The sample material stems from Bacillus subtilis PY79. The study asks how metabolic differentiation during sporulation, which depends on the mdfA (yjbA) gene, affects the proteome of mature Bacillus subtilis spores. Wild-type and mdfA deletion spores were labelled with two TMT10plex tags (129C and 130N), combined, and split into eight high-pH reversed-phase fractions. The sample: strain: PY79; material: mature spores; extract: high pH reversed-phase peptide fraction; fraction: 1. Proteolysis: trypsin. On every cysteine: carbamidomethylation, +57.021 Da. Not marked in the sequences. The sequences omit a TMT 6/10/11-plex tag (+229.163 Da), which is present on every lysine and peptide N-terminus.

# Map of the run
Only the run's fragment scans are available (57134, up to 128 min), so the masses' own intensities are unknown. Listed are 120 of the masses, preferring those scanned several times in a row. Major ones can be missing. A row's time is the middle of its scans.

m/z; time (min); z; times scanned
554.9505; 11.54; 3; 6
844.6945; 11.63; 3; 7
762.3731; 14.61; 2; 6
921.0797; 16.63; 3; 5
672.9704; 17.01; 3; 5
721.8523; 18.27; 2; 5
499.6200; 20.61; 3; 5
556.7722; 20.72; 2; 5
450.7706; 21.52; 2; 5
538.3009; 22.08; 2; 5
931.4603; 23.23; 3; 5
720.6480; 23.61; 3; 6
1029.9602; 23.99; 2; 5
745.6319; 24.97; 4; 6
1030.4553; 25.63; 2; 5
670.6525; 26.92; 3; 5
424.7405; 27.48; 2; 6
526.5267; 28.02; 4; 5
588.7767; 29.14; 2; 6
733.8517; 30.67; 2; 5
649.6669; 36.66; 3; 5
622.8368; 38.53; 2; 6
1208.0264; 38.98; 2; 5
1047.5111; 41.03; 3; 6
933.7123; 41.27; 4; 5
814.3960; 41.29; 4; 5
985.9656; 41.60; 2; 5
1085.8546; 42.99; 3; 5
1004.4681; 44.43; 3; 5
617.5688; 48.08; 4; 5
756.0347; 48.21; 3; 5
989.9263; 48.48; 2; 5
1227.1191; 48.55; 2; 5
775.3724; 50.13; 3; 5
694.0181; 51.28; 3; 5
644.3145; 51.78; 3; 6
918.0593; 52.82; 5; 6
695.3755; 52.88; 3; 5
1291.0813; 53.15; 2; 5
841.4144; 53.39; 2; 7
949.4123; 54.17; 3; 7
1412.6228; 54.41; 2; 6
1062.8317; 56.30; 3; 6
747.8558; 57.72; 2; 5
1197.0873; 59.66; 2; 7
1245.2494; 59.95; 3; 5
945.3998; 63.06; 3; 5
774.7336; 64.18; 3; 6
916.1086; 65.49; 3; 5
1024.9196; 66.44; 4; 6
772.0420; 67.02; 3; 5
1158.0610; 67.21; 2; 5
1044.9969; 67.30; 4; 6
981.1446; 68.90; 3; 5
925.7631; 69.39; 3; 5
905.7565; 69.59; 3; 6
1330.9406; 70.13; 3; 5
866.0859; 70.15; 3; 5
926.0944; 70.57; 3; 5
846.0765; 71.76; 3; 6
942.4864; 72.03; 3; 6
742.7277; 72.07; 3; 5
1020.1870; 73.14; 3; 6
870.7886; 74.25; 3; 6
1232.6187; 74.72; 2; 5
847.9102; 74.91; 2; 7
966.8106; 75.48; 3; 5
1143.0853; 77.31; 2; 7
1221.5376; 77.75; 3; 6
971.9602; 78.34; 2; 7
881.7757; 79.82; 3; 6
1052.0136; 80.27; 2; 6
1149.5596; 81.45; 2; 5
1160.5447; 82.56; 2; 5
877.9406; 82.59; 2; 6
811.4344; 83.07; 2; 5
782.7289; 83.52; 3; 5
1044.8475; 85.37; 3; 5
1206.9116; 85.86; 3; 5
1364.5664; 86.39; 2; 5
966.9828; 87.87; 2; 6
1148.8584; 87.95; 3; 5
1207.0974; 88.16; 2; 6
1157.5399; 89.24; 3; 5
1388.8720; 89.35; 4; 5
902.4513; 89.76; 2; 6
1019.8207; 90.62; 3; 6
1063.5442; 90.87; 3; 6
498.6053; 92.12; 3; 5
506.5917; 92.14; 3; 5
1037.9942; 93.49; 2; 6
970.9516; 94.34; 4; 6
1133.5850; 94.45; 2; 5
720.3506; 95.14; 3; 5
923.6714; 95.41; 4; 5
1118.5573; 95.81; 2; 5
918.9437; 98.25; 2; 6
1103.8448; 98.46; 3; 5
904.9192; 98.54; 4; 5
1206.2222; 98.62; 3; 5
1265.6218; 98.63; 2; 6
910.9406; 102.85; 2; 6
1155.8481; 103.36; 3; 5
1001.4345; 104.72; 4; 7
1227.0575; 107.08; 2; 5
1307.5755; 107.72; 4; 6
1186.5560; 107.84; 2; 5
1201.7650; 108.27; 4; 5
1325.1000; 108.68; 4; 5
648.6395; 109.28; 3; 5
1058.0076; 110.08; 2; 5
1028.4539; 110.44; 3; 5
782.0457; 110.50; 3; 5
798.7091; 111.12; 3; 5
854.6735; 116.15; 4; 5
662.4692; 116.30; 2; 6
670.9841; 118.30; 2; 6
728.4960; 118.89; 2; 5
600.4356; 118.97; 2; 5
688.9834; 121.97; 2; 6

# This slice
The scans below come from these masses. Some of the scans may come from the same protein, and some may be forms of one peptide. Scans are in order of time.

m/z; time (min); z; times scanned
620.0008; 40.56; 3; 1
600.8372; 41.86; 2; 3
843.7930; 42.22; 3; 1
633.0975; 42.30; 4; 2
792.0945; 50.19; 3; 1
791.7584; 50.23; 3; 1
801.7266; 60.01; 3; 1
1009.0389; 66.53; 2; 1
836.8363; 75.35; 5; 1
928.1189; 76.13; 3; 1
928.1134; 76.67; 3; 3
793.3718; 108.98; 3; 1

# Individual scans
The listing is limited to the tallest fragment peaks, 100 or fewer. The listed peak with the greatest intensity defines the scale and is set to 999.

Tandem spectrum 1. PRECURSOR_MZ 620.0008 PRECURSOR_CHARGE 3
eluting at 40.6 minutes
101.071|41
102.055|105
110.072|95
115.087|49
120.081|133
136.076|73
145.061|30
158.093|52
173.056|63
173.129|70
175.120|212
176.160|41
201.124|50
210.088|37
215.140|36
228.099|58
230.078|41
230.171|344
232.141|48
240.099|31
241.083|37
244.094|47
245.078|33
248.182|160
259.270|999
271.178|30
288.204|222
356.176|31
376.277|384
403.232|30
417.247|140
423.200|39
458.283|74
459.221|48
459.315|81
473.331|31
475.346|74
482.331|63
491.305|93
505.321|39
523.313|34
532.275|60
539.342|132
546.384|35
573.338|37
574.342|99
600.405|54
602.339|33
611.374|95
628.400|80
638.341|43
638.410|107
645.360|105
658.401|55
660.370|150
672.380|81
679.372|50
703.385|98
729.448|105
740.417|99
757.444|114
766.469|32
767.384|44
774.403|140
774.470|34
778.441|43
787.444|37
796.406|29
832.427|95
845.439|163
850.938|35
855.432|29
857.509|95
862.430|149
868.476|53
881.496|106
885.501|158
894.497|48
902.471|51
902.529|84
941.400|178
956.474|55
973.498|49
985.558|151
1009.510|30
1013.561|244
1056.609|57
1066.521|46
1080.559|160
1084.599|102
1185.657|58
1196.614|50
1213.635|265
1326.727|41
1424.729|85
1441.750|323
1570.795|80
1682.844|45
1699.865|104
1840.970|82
Peaks accounted for:
  175.12 y1
  288.20 y2
  417.25 y3
  532.28 y4
  645.36 y5
  774.40 y6
  845.44 y7
  973.50 y8
  628.40 b3
  757.44 b4
  885.50 b5
  1013.56 b6
  1084.60 b7
  1213.64 b8
  1326.73 b9
  1441.75 b10
  1570.80 b11
  158.09 y1-NH3
  271.18 y2-NH3
  956.47 y8-NH3
  482.33 b2-NH3
  611.37 b3-NH3
  740.42 b4-NH3
  868.48 b5-NH3
  1196.61 b8-NH3
  1424.73 b10-NH3
  600.41 a3
  729.45 a4
  857.51 a5
  1056.61 a7
  101.07 immonium Q
  102.06 immonium E
  230.17 whole tag
Best hit: RIEEQQAELDEIR
Match confidence: almost certain

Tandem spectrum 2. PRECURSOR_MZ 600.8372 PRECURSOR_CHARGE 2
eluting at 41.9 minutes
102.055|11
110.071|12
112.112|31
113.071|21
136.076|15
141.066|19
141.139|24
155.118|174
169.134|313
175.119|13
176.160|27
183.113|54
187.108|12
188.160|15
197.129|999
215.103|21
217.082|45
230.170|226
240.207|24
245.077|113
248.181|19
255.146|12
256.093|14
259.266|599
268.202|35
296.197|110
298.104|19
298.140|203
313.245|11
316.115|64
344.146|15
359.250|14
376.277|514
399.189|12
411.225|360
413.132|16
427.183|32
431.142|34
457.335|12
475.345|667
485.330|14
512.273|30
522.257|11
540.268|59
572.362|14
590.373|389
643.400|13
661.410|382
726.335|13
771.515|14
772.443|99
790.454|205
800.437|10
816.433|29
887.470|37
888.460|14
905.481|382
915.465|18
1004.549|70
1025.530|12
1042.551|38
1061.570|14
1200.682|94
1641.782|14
Peaks accounted for:
  175.12 y1
  816.43 b5
  255.15 y2-NH3
  1200.68 prec
  102.06 immonium E
  230.17 whole tag
Best hit: LNETELPR
Match confidence: highly likely

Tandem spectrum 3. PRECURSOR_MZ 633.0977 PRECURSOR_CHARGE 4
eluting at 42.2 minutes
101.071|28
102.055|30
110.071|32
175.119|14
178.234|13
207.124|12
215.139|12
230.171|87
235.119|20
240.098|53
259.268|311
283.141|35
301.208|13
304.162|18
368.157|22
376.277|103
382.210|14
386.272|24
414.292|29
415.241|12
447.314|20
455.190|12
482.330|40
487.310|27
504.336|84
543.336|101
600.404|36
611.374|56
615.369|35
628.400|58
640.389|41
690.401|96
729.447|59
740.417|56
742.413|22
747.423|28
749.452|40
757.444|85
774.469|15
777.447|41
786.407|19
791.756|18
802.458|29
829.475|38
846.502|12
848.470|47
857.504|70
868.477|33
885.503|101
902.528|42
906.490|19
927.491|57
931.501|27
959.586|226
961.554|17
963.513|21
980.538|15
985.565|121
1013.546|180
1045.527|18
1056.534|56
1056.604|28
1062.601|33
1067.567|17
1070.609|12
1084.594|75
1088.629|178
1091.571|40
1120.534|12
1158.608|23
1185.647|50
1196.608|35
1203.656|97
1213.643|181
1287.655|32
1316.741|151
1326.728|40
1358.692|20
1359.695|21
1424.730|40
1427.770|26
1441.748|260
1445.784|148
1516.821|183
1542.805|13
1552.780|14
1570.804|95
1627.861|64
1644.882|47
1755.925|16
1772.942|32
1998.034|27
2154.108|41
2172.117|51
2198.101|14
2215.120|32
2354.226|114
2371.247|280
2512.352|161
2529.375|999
Compared with scan 1, the neutral mass is about 671.38 Da heavier. The peaks in common include that scan's b3, b4, b5, b7, b8, b9, b10 and b11. Shifted by that mass: scan 1's y1 to 846.50 (y5 here), y2 to 959.59 (y6 here), y3 to 1088.63 (y7 here), y4 to 1203.66 (y8 here), y5 to 1316.74 (y9 here).
Peaks accounted for:
  376.28 y1
  504.34 y2
  690.40 y4
  846.50 y5
  959.59 y6
  1088.63 y7
  1203.66 y8
  1316.74 y9
  1445.78 y10
  1516.82 y11
  1644.88 y12
  1772.94 y13
  386.27 b1
  628.40 b3
  757.44 b4
  885.50 b5
  1084.59 b7
  1213.64 b8
  1326.73 b9
  1441.75 b10
  1570.80 b11
  2154.11 b16
  487.31 y2-NH3
  615.37 y3-H2O
  829.48 y5-NH3
  415.24 y5-NH3^2
  1070.61 y7-H2O
  1185.65 y8-H2O
  1427.77 y10-H2O
  1627.86 y12-NH3
  1755.93 y13-NH3
  482.33 b2-NH3
  611.37 b3-NH3
  740.42 b4-NH3
  868.48 b5-NH3
  1067.57 b7-NH3
  1196.61 b8-NH3
  1424.73 b10-NH3
  1552.78 b11-H2O
  600.40 a3
  729.45 a4
  857.50 a5
  1056.60 a7
  1542.81 a11
  2529.38 prec
  101.07 immonium Q
  102.06 immonium E
  230.17 whole tag
Best hit: RIEEQQAELDEIRGEQK
Match confidence: almost certain

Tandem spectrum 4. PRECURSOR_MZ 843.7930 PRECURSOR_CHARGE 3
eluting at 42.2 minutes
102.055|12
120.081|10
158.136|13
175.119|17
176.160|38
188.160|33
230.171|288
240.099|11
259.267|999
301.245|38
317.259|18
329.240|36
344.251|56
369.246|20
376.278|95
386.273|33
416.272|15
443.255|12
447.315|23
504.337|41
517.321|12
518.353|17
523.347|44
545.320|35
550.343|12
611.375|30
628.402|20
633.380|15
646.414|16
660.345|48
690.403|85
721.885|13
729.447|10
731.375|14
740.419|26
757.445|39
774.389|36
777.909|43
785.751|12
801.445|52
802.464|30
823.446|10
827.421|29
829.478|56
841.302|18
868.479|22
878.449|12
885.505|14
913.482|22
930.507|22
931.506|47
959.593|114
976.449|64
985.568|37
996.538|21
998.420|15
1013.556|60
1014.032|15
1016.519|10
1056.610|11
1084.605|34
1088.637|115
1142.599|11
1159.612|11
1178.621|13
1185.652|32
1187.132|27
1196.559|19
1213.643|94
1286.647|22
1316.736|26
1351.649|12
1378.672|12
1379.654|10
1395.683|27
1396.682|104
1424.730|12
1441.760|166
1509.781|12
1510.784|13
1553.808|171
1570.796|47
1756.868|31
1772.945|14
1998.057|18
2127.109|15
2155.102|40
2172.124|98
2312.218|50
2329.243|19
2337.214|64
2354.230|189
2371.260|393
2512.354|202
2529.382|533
Same neutral mass as scan 3, in a different charge state and at about the same time. The peaks in common include that scan's b11, y1, y2, y4, y6, y7, y9 and y13.
Peaks accounted for:
  376.28 y1
  504.34 y2
  633.38 y3
  690.40 y4
  959.59 y6
  1088.64 y7
  1316.74 y9
  1772.95 y13
  386.27 b1
  628.40 b3
  757.45 b4
  885.51 b5
  443.26 b5^2
  1013.56 b6
  1084.61 b7
  1213.64 b8
  1441.76 b10
  1570.80 b11
  829.48 y5-NH3
  1185.65 y8-H2O
  611.38 b3-NH3
  740.42 b4-NH3
  868.48 b5-NH3
  996.54 b6-NH3
  1424.73 b10-NH3
  729.45 a4
  985.57 a6
  1056.61 a7
  2529.38 prec
  102.06 immonium E
  230.17 whole tag
Best hit: RIEEQQAELDEIRGEQK
Match confidence: almost certain

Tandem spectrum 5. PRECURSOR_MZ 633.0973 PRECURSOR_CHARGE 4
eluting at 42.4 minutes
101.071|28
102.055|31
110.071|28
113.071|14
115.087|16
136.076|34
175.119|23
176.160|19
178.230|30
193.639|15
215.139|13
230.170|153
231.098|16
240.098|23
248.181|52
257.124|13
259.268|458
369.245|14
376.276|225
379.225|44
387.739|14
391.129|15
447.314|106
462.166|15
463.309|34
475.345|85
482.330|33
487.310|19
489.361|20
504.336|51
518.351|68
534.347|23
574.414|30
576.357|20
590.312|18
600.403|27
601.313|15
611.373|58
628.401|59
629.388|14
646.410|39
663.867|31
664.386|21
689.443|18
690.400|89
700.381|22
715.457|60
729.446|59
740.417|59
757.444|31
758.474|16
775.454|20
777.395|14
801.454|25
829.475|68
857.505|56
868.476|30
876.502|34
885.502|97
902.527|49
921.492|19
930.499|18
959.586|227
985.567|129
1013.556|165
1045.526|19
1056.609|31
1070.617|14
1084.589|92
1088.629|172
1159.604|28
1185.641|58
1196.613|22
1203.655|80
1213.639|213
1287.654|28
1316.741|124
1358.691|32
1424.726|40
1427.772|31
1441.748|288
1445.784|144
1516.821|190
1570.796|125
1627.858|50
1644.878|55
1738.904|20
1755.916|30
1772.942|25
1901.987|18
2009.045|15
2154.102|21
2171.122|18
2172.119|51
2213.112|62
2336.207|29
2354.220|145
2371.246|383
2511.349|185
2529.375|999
The same precursor as scan 3 and at about the same time. Recurring here: that scan's y6, y7, y8, y9, y10, y11, y12 and y13.
Peaks accounted for:
  376.28 y1
  504.34 y2
  690.40 y4
  959.59 y6
  1088.63 y7
  1203.66 y8
  1316.74 y9
  1445.78 y10
  1516.82 y11
  1644.88 y12
  1772.94 y13
  1901.99 y14
  193.64 b1^2
  628.40 b3
  757.44 b4
  379.23 b4^2
  885.50 b5
  1013.56 b6
  1084.59 b7
  1213.64 b8
  663.87 b9^2
  1441.75 b10
  1570.80 b11
  2154.10 b16
  487.31 y2-NH3
  829.48 y5-NH3
  1070.62 y7-H2O
  1185.64 y8-H2O
  1427.77 y10-H2O
  1627.86 y12-NH3
  1755.92 y13-NH3
  482.33 b2-NH3
  611.37 b3-NH3
  740.42 b4-NH3
  868.48 b5-NH3
  1196.61 b8-NH3
  1424.73 b10-NH3
  777.40 b11-NH3^2
  600.40 a3
  729.45 a4
  857.51 a5
  985.57 a6
  1056.61 a7
  2529.38 prec
  257.12 int. QQ
  101.07 immonium Q
  102.06 immonium E
  230.17 whole tag
Best hit: RIEEQQAELDEIRGEQK
Match confidence: almost certain

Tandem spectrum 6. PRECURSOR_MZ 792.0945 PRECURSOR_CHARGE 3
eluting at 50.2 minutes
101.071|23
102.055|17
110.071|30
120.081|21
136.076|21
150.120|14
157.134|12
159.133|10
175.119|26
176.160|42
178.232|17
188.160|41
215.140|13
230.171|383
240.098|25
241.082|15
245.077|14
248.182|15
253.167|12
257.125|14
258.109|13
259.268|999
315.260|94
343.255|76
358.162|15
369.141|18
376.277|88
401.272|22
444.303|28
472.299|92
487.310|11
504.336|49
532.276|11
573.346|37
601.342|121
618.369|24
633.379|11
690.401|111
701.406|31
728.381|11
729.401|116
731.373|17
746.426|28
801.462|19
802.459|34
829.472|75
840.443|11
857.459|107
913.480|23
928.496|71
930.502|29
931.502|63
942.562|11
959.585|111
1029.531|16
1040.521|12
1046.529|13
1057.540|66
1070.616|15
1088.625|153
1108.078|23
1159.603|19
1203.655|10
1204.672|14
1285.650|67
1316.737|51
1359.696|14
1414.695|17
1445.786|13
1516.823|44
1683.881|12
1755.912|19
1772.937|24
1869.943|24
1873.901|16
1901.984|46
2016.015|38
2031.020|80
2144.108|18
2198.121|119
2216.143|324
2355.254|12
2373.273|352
Peaks accounted for:
  376.28 y1
  504.34 y2
  633.38 y3
  690.40 y4
  959.59 y6
  1088.63 y7
  1203.66 y8
  1316.74 y9
  1445.79 y10
  1516.82 y11
  1772.94 y13
  1901.98 y14
  2031.02 y15
  343.26 b1
  472.30 b2
  601.34 b3
  729.40 b4
  857.46 b5
  928.50 b6
  1057.54 b7
  1285.65 b9
  1414.70 b10
  1683.88 b12
  1869.94 b14
  487.31 y2-NH3
  829.47 y5-NH3
  942.56 y6-NH3
  1070.62 y7-H2O
  1755.91 y13-NH3
  1040.52 b7-NH3
  315.26 a1
  444.30 a2
  573.35 a3
  701.41 a4
  2373.27 prec
  358.16 int. ELD
  101.07 immonium Q
  102.06 immonium E
  230.17 whole tag
Best hit: IEEQQAELDEIRGEQK via the M+1 peak
Match confidence: almost certain

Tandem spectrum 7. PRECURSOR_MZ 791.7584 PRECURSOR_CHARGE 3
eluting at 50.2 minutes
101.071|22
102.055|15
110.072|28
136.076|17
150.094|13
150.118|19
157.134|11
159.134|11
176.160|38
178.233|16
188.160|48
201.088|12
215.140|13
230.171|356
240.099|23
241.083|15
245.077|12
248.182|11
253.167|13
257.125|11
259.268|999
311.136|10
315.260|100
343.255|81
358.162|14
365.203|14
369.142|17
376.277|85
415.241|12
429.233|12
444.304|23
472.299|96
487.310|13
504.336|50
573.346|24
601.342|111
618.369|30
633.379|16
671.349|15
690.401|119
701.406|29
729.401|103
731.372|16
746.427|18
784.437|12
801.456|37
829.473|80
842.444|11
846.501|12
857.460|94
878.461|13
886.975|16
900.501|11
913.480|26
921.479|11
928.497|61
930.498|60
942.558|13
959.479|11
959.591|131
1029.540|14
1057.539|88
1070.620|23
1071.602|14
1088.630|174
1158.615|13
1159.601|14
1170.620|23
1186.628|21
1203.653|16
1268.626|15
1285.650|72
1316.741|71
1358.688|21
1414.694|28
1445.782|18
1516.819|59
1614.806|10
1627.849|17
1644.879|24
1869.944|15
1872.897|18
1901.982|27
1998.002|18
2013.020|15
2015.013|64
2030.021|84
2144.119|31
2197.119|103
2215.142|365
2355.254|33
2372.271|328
Against scan 4, this peptide measures about 156.10 Da lighter. Shared peaks include scan 4's y1, y2, y3, y4, y6, y7 and y9. Shifted by that mass: scan 4's b3 to 472.30 (b2 here), b4 to 601.34 (b3 here), b5 to 729.40 (b4 here), b6 to 857.46 (b5 here), b7 to 928.50 (b6 here).
Peaks accounted for:
  376.28 y1
  504.34 y2
  633.38 y3
  690.40 y4
  846.50 y5
  959.59 y6
  1088.63 y7
  1203.65 y8
  1316.74 y9
  1445.78 y10
  1516.82 y11
  1644.88 y12
  886.98 y13^2
  1901.98 y14
  343.26 b1
  472.30 b2
  601.34 b3
  729.40 b4
  857.46 b5
  928.50 b6
  1057.54 b7
  1170.62 b8
  1285.65 b9
  1414.69 b10
  842.44 b12^2
  1869.94 b14
  1998.00 b15
  487.31 y2-NH3
  829.47 y5-NH3
  415.24 y5-NH3^2
  942.56 y6-NH3
  1070.62 y7-H2O
  1071.60 y7-NH3
  1186.63 y8-NH3
  1627.85 y12-NH3
  878.46 y13-NH3^2
  2013.02 y15-H2O
  1268.63 b9-NH3
  315.26 a1
  444.30 a2
  573.35 a3
  701.41 a4
  900.50 a6
  1029.54 a7
  358.16 int. ELD
  101.07 immonium Q
  102.06 immonium E
  230.17 whole tag
Best hit: IEEQQAELDEIRGEQK
Match confidence: almost certain

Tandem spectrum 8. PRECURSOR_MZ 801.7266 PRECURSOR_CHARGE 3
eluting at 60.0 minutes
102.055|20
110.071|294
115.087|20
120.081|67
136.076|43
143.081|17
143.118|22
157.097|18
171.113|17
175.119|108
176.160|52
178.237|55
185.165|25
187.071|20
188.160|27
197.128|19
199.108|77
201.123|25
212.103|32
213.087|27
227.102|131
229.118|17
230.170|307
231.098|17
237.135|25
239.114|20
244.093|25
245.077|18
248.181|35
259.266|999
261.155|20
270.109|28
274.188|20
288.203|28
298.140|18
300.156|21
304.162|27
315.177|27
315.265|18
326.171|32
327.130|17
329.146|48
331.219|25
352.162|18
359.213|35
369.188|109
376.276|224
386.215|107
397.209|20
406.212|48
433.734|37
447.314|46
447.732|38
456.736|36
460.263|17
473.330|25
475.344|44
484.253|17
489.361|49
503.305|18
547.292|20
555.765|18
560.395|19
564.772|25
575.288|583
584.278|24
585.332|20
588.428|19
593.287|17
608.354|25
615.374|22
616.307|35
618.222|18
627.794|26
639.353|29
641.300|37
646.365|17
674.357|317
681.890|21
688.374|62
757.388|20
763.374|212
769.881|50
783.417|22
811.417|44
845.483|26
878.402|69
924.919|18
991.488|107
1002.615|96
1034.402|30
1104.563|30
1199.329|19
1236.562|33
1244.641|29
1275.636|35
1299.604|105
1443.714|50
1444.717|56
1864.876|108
Peaks accounted for:
  175.12 y1
  386.22 y3
  616.31 y5
  763.37 y6
  878.40 y7
  991.49 y8
  1104.56 y9
  1275.64 y11
  359.21 b1
  460.26 b2
  575.29 b3
  674.36 b4
  811.42 b5
  406.21 b5^2
  456.74 b6^2
  564.77 b8^2
  593.29 b9^2
  1299.60 b10
  369.19 y3-NH3
  397.21 b5-H2O^2
  447.73 b6-H2O^2
  555.77 b8-H2O^2
  584.28 b9-H2O^2
  641.30 b10-H2O^2
  331.22 a1
  547.29 a3
  646.37 a4
  783.42 a5
  199.11 int. EP-CO
  201.12 int. LD-CO
  212.10 int. PN
  213.09 int. TE-H2O
  227.10 int. EP
  229.12 int. LD
  231.10 int. TE
  237.14 int. VH
  239.11 int. HT
  352.16 int. DVH
  102.06 immonium E
  110.07 immonium H
  120.08 immonium F
  230.17 whole tag
Best hit: ETDVHTTDGNILDFTEPNR
Match confidence: almost certain

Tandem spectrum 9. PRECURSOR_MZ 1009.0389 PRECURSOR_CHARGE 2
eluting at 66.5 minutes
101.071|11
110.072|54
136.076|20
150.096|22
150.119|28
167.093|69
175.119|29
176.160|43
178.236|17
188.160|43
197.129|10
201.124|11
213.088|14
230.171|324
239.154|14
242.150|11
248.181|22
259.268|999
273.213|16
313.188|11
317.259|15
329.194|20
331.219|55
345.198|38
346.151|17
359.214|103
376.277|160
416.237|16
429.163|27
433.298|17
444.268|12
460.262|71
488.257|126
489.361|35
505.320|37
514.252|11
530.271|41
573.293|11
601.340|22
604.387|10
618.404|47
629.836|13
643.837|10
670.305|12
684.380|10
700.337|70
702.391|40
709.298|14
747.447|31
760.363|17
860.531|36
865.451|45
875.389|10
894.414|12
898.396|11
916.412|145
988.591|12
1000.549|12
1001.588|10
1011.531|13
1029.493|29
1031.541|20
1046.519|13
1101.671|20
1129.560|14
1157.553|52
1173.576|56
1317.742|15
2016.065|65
Peaks accounted for:
  376.28 y1
  505.32 y2
  618.40 y3
  747.45 y4
  860.53 y5
  988.59 y6
  1101.67 y7
  1317.74 y9
  359.21 b1
  488.26 b2
  700.34 b4
  916.41 b6
  1029.49 b7
  1157.55 b8
  898.40 b6-H2O
  331.22 a1
  460.26 a2
  1129.56 a8
  429.16 int. PDTD
  670.31 int. PDTDLQ
  101.07 immonium Q
  230.17 whole tag
Best hit: EEPDTDLQLELEK
Match confidence: almost certain

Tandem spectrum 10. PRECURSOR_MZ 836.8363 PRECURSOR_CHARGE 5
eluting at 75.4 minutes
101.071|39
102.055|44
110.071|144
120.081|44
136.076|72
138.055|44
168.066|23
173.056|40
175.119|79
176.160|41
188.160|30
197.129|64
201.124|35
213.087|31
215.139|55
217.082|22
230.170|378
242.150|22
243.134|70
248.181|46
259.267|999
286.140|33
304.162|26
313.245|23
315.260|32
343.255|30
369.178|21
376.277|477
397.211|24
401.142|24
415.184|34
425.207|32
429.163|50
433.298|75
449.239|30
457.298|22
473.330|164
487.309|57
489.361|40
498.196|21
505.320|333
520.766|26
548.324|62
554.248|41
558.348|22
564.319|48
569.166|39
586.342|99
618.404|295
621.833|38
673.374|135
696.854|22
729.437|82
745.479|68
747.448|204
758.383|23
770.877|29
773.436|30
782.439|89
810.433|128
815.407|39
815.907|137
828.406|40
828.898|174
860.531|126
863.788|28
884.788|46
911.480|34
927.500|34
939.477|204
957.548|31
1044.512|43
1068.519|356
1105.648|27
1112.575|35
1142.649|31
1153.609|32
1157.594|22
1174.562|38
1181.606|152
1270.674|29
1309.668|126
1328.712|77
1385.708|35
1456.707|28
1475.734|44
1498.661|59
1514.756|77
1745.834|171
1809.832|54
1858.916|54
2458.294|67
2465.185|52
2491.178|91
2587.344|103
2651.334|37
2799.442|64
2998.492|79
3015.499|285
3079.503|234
Against scan 9, this peptide measures about 2163.08 Da heavier. Recurring here: scan 9's y1, y2, y3, y4 and y5. Moved by the same mass: scan 9's b2 to 2651.33 (b18 here), b6 to 3079.50 (b22 here).
Peaks accounted for:
  376.28 y1
  505.32 y2
  618.40 y3
  747.45 y4
  860.53 y5
  343.26 b1
  457.30 b2
  586.34 b3
  673.37 b4
  810.43 b5
  939.48 b6
  1068.52 b7
  1181.61 b8
  1309.67 b9
  1456.71 b10
  1809.83 b13
  2651.33 b18
  3079.50 b22
  487.31 y2-H2O
  729.44 y4-H2O
  397.21 b5-NH3^2
  1745.83 b13-CH4SO
  1858.92 b14-CH4SO
  2458.29 b17-CH4SO
  2587.34 b18-CH4SO
  2799.44 b20-CH4SO
  3015.50 b22-CH4SO
  315.26 a1
  558.35 a3
  782.44 a5
  911.48 a6
  1153.61 a8
  429.16 int. PDTD
  101.07 immonium Q
  102.06 immonium E
  110.07 immonium H
  230.17 whole tag
Best hit: LNESHEELQM[Oxidation]THDLLKEEPDTDLQLELEK
Match confidence: almost certain

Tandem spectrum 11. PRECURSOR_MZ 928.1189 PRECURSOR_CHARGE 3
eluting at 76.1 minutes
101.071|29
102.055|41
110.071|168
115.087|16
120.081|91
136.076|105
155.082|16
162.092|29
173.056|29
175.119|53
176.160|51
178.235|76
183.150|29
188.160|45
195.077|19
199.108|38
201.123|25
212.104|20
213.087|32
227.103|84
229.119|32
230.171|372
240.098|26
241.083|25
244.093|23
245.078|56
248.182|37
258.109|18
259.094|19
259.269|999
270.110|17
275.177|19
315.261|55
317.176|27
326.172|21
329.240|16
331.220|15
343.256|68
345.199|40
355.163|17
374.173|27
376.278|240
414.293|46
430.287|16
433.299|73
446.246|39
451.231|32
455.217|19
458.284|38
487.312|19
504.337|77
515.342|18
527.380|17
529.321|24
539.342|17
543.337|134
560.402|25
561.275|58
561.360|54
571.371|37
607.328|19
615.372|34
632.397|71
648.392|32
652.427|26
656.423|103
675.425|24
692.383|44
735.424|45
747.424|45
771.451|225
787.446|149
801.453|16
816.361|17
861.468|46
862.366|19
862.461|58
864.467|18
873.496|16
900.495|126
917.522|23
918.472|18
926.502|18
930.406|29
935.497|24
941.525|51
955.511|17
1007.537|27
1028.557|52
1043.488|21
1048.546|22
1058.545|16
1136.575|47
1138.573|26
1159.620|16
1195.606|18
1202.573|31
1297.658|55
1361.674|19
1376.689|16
Peaks accounted for:
  376.28 y1
  504.34 y2
  632.40 y3
  747.42 y4
  861.47 y5
  343.26 b1
  414.29 b2
  543.34 b3
  656.42 b4
  771.45 b5
  900.50 b6
  1028.56 b7
  487.31 y2-NH3
  615.37 y3-NH3
  1297.66 b10-CH4SO
  315.26 a1
  515.34 a3
  374.17 int. PEF
  101.07 immonium Q
  102.06 immonium E
  120.08 immonium F
  230.17 whole tag
Best hit: IAELDEQM[Oxidation]ADPEFWNDQQK via the M+1 peak
Match confidence: about even
Competing matches: IAELDEQM[Oxidation]ADPEFWN[Deamidated]DQQK, about even
The extra dalton could be deamidation or an isotope peak.

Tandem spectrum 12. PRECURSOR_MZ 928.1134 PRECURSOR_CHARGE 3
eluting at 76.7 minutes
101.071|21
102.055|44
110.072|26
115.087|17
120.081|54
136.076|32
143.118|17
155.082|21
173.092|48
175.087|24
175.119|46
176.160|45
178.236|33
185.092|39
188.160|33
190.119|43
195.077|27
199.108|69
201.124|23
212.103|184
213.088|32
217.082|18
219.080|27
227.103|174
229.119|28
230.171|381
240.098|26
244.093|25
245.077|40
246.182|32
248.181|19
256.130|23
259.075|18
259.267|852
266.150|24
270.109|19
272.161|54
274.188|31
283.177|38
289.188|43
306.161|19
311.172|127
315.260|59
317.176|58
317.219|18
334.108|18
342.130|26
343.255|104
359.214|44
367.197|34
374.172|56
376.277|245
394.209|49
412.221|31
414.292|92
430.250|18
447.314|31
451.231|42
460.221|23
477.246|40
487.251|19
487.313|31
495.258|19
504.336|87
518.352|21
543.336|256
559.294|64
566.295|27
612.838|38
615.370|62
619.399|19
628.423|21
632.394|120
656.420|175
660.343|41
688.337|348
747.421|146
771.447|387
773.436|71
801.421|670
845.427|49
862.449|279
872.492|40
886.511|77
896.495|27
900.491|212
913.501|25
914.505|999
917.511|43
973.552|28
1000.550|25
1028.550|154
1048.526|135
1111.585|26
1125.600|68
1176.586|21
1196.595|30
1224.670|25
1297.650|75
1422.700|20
Peaks accounted for:
  376.28 y1
  504.34 y2
  632.39 y3
  747.42 y4
  862.45 y5
  1048.53 y6
  343.26 b1
  414.29 b2
  543.34 b3
  656.42 b4
  771.45 b5
  900.49 b6
  1028.55 b7
  487.31 y2-NH3
  615.37 y3-NH3
  845.43 y5-NH3
  1111.59 b8-CH4SO
  1297.65 b10-CH4SO
  315.26 a1
  628.42 a4
  872.49 a6
  1000.55 a7
  334.11 int. M[Oxidation]AD
  342.13 int. DPE
  374.17 int. PEF
  101.07 immonium Q
  102.06 immonium E
  120.08 immonium F
  230.17 whole tag
Best hit: IAELDEQM[Oxidation]ADPEFWN[Deamidated]DQQK
Match confidence: highly likely

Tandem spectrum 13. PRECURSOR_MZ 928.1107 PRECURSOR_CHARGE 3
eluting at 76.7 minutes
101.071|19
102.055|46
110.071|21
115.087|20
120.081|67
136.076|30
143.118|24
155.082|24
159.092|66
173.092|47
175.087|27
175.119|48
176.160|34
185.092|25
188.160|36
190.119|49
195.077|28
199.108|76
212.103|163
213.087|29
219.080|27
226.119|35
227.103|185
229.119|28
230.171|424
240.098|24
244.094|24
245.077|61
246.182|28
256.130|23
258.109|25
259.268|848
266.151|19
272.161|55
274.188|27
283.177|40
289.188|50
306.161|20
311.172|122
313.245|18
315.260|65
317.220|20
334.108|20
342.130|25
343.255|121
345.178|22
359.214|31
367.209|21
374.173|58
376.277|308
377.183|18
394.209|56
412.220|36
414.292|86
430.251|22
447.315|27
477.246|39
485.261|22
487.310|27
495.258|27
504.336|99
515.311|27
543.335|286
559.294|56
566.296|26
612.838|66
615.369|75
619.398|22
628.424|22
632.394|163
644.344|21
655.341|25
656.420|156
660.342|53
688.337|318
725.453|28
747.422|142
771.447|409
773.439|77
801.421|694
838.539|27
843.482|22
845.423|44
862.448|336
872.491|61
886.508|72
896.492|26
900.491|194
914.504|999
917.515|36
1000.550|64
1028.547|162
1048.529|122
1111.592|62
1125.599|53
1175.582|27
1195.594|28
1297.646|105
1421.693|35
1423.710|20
Same precursor as scan 12 and at about the same time. Recurring here: scan 12's b6, b7, y1, y2, y3, y4, y5 and y6.
Peaks accounted for:
  376.28 y1
  504.34 y2
  632.39 y3
  747.42 y4
  862.45 y5
  1048.53 y6
  1195.59 y7
  1421.69 y9
  343.26 b1
  414.29 b2
  543.34 b3
  656.42 b4
  771.45 b5
  900.49 b6
  1028.55 b7
  1175.58 b8
  487.31 y2-NH3
  615.37 y3-NH3
  845.42 y5-NH3
  1111.59 b8-CH4SO
  1297.65 b10-CH4SO
  315.26 a1
  628.42 a4
  872.49 a6
  1000.55 a7
  334.11 int. M[Oxidation]AD
  342.13 int. DPE
  374.17 int. PEF
  101.07 immonium Q
  102.06 immonium E
  120.08 immonium F
  159.09 immonium W
  230.17 whole tag
Best hit: IAELDEQM[Oxidation]ADPEFWN[Deamidated]DQQK
Match confidence: almost certain

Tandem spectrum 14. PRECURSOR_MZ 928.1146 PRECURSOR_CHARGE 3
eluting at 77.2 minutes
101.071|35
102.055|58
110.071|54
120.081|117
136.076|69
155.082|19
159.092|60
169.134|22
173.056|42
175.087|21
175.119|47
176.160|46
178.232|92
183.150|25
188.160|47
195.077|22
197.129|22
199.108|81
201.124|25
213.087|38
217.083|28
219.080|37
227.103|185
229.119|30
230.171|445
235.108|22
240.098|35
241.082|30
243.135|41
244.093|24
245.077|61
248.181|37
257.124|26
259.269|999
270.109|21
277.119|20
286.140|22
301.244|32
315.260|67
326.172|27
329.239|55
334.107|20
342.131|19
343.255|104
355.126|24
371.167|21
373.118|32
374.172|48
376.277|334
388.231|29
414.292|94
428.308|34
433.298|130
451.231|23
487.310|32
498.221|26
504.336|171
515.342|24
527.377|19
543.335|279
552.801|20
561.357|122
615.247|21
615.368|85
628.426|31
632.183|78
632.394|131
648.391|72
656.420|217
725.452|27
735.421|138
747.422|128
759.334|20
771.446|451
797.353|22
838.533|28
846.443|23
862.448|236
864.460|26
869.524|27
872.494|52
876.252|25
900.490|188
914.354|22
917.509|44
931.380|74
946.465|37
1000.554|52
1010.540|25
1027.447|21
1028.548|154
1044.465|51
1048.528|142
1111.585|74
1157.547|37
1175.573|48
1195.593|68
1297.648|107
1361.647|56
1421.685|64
The same precursor as scan 12. The peaks in common include that scan's b6, b7, y1, y2, y3, y4, y5 and y6.
Peaks accounted for:
  376.28 y1
  504.34 y2
  632.39 y3
  747.42 y4
  862.45 y5
  1048.53 y6
  1195.59 y7
  1421.69 y9
  343.26 b1
  414.29 b2
  543.34 b3
  656.42 b4
  771.45 b5
  900.49 b6
  1028.55 b7
  1361.65 b10
  487.31 y2-NH3
  615.37 y3-NH3
  1010.54 b7-H2O
  1111.59 b8-CH4SO
  1297.65 b10-CH4SO
  315.26 a1
  515.34 a3
  628.43 a4
  872.49 a6
  1000.55 a7
  199.11 int. PE-CO
  201.12 int. LD-CO
  213.09 int. DP
  217.08 int. DE-CO
  219.08 int. M[Oxidation]A
  227.10 int. PE
  229.12 int. LD
  243.14 int. EL
  244.09 int. DQ
  245.08 int. DE
  257.12 int. QQ
  277.12 int. EF
  334.11 int. M[Oxidation]AD
  342.13 int. DPE
  374.17 int. PEF
  101.07 immonium Q
  102.06 immonium E
  120.08 immonium F
  159.09 immonium W
  230.17 whole tag
Best hit: IAELDEQM[Oxidation]ADPEFWN[Deamidated]DQQK
Match confidence: almost certain

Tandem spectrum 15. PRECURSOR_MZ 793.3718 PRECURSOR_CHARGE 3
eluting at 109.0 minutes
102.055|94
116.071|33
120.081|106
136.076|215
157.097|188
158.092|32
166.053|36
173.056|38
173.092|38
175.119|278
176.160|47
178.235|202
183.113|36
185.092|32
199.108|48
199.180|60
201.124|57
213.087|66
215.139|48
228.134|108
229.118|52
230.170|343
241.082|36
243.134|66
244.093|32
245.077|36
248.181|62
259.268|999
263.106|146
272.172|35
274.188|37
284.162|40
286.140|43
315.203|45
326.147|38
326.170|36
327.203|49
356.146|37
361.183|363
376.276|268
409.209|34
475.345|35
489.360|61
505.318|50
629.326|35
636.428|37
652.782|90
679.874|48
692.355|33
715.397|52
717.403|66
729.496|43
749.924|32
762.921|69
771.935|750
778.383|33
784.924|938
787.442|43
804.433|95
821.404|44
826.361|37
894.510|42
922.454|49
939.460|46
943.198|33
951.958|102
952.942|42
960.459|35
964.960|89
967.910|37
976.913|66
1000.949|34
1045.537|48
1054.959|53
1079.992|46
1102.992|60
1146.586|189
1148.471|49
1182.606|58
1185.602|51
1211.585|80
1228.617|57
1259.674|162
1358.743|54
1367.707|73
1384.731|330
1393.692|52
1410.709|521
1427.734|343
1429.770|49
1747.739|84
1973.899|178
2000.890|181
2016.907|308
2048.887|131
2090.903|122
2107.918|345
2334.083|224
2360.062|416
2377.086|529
Peaks accounted for: no assignments
Best hit: unknown

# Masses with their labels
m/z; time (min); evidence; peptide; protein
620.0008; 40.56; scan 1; RIEEQQAELDEIR; prfB
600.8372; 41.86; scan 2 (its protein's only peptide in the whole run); LNETELPR; pyrAA (rests on one peptide)
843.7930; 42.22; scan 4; RIEEQQAELDEIRGEQK; prfB
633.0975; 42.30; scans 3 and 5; RIEEQQAELDEIRGEQK; prfB
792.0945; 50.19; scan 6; IEEQQAELDEIRGEQK via the M+1 peak; prfB
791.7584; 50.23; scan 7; IEEQQAELDEIRGEQK; prfB
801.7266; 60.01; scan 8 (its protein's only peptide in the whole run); ETDVHTTDGNILDFTEPNR; yjcH (rests on one peptide)
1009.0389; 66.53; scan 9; EEPDTDLQLELEK; prfB
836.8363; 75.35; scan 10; LNESHEELQM[Oxidation]THDLLKEEPDTDLQLELEK; prfB
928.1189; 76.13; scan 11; IAELDEQM[Oxidation]ADPEFWNDQQK via the M+1 peak (uncertain); prfB
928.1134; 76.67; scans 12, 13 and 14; IAELDEQM[Oxidation]ADPEFWN[Deamidated]DQQK; prfB
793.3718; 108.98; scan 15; no label; -

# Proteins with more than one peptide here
- Scans 1, 3, 4, 5, 6, 7, 9, 10, 11, 12, 13 and 14: 6 peptides of Peptide chain release factor 2 (prfB, P28367). These scans cover residues 33-51, 72-100 and 298-314 of its 366 residues.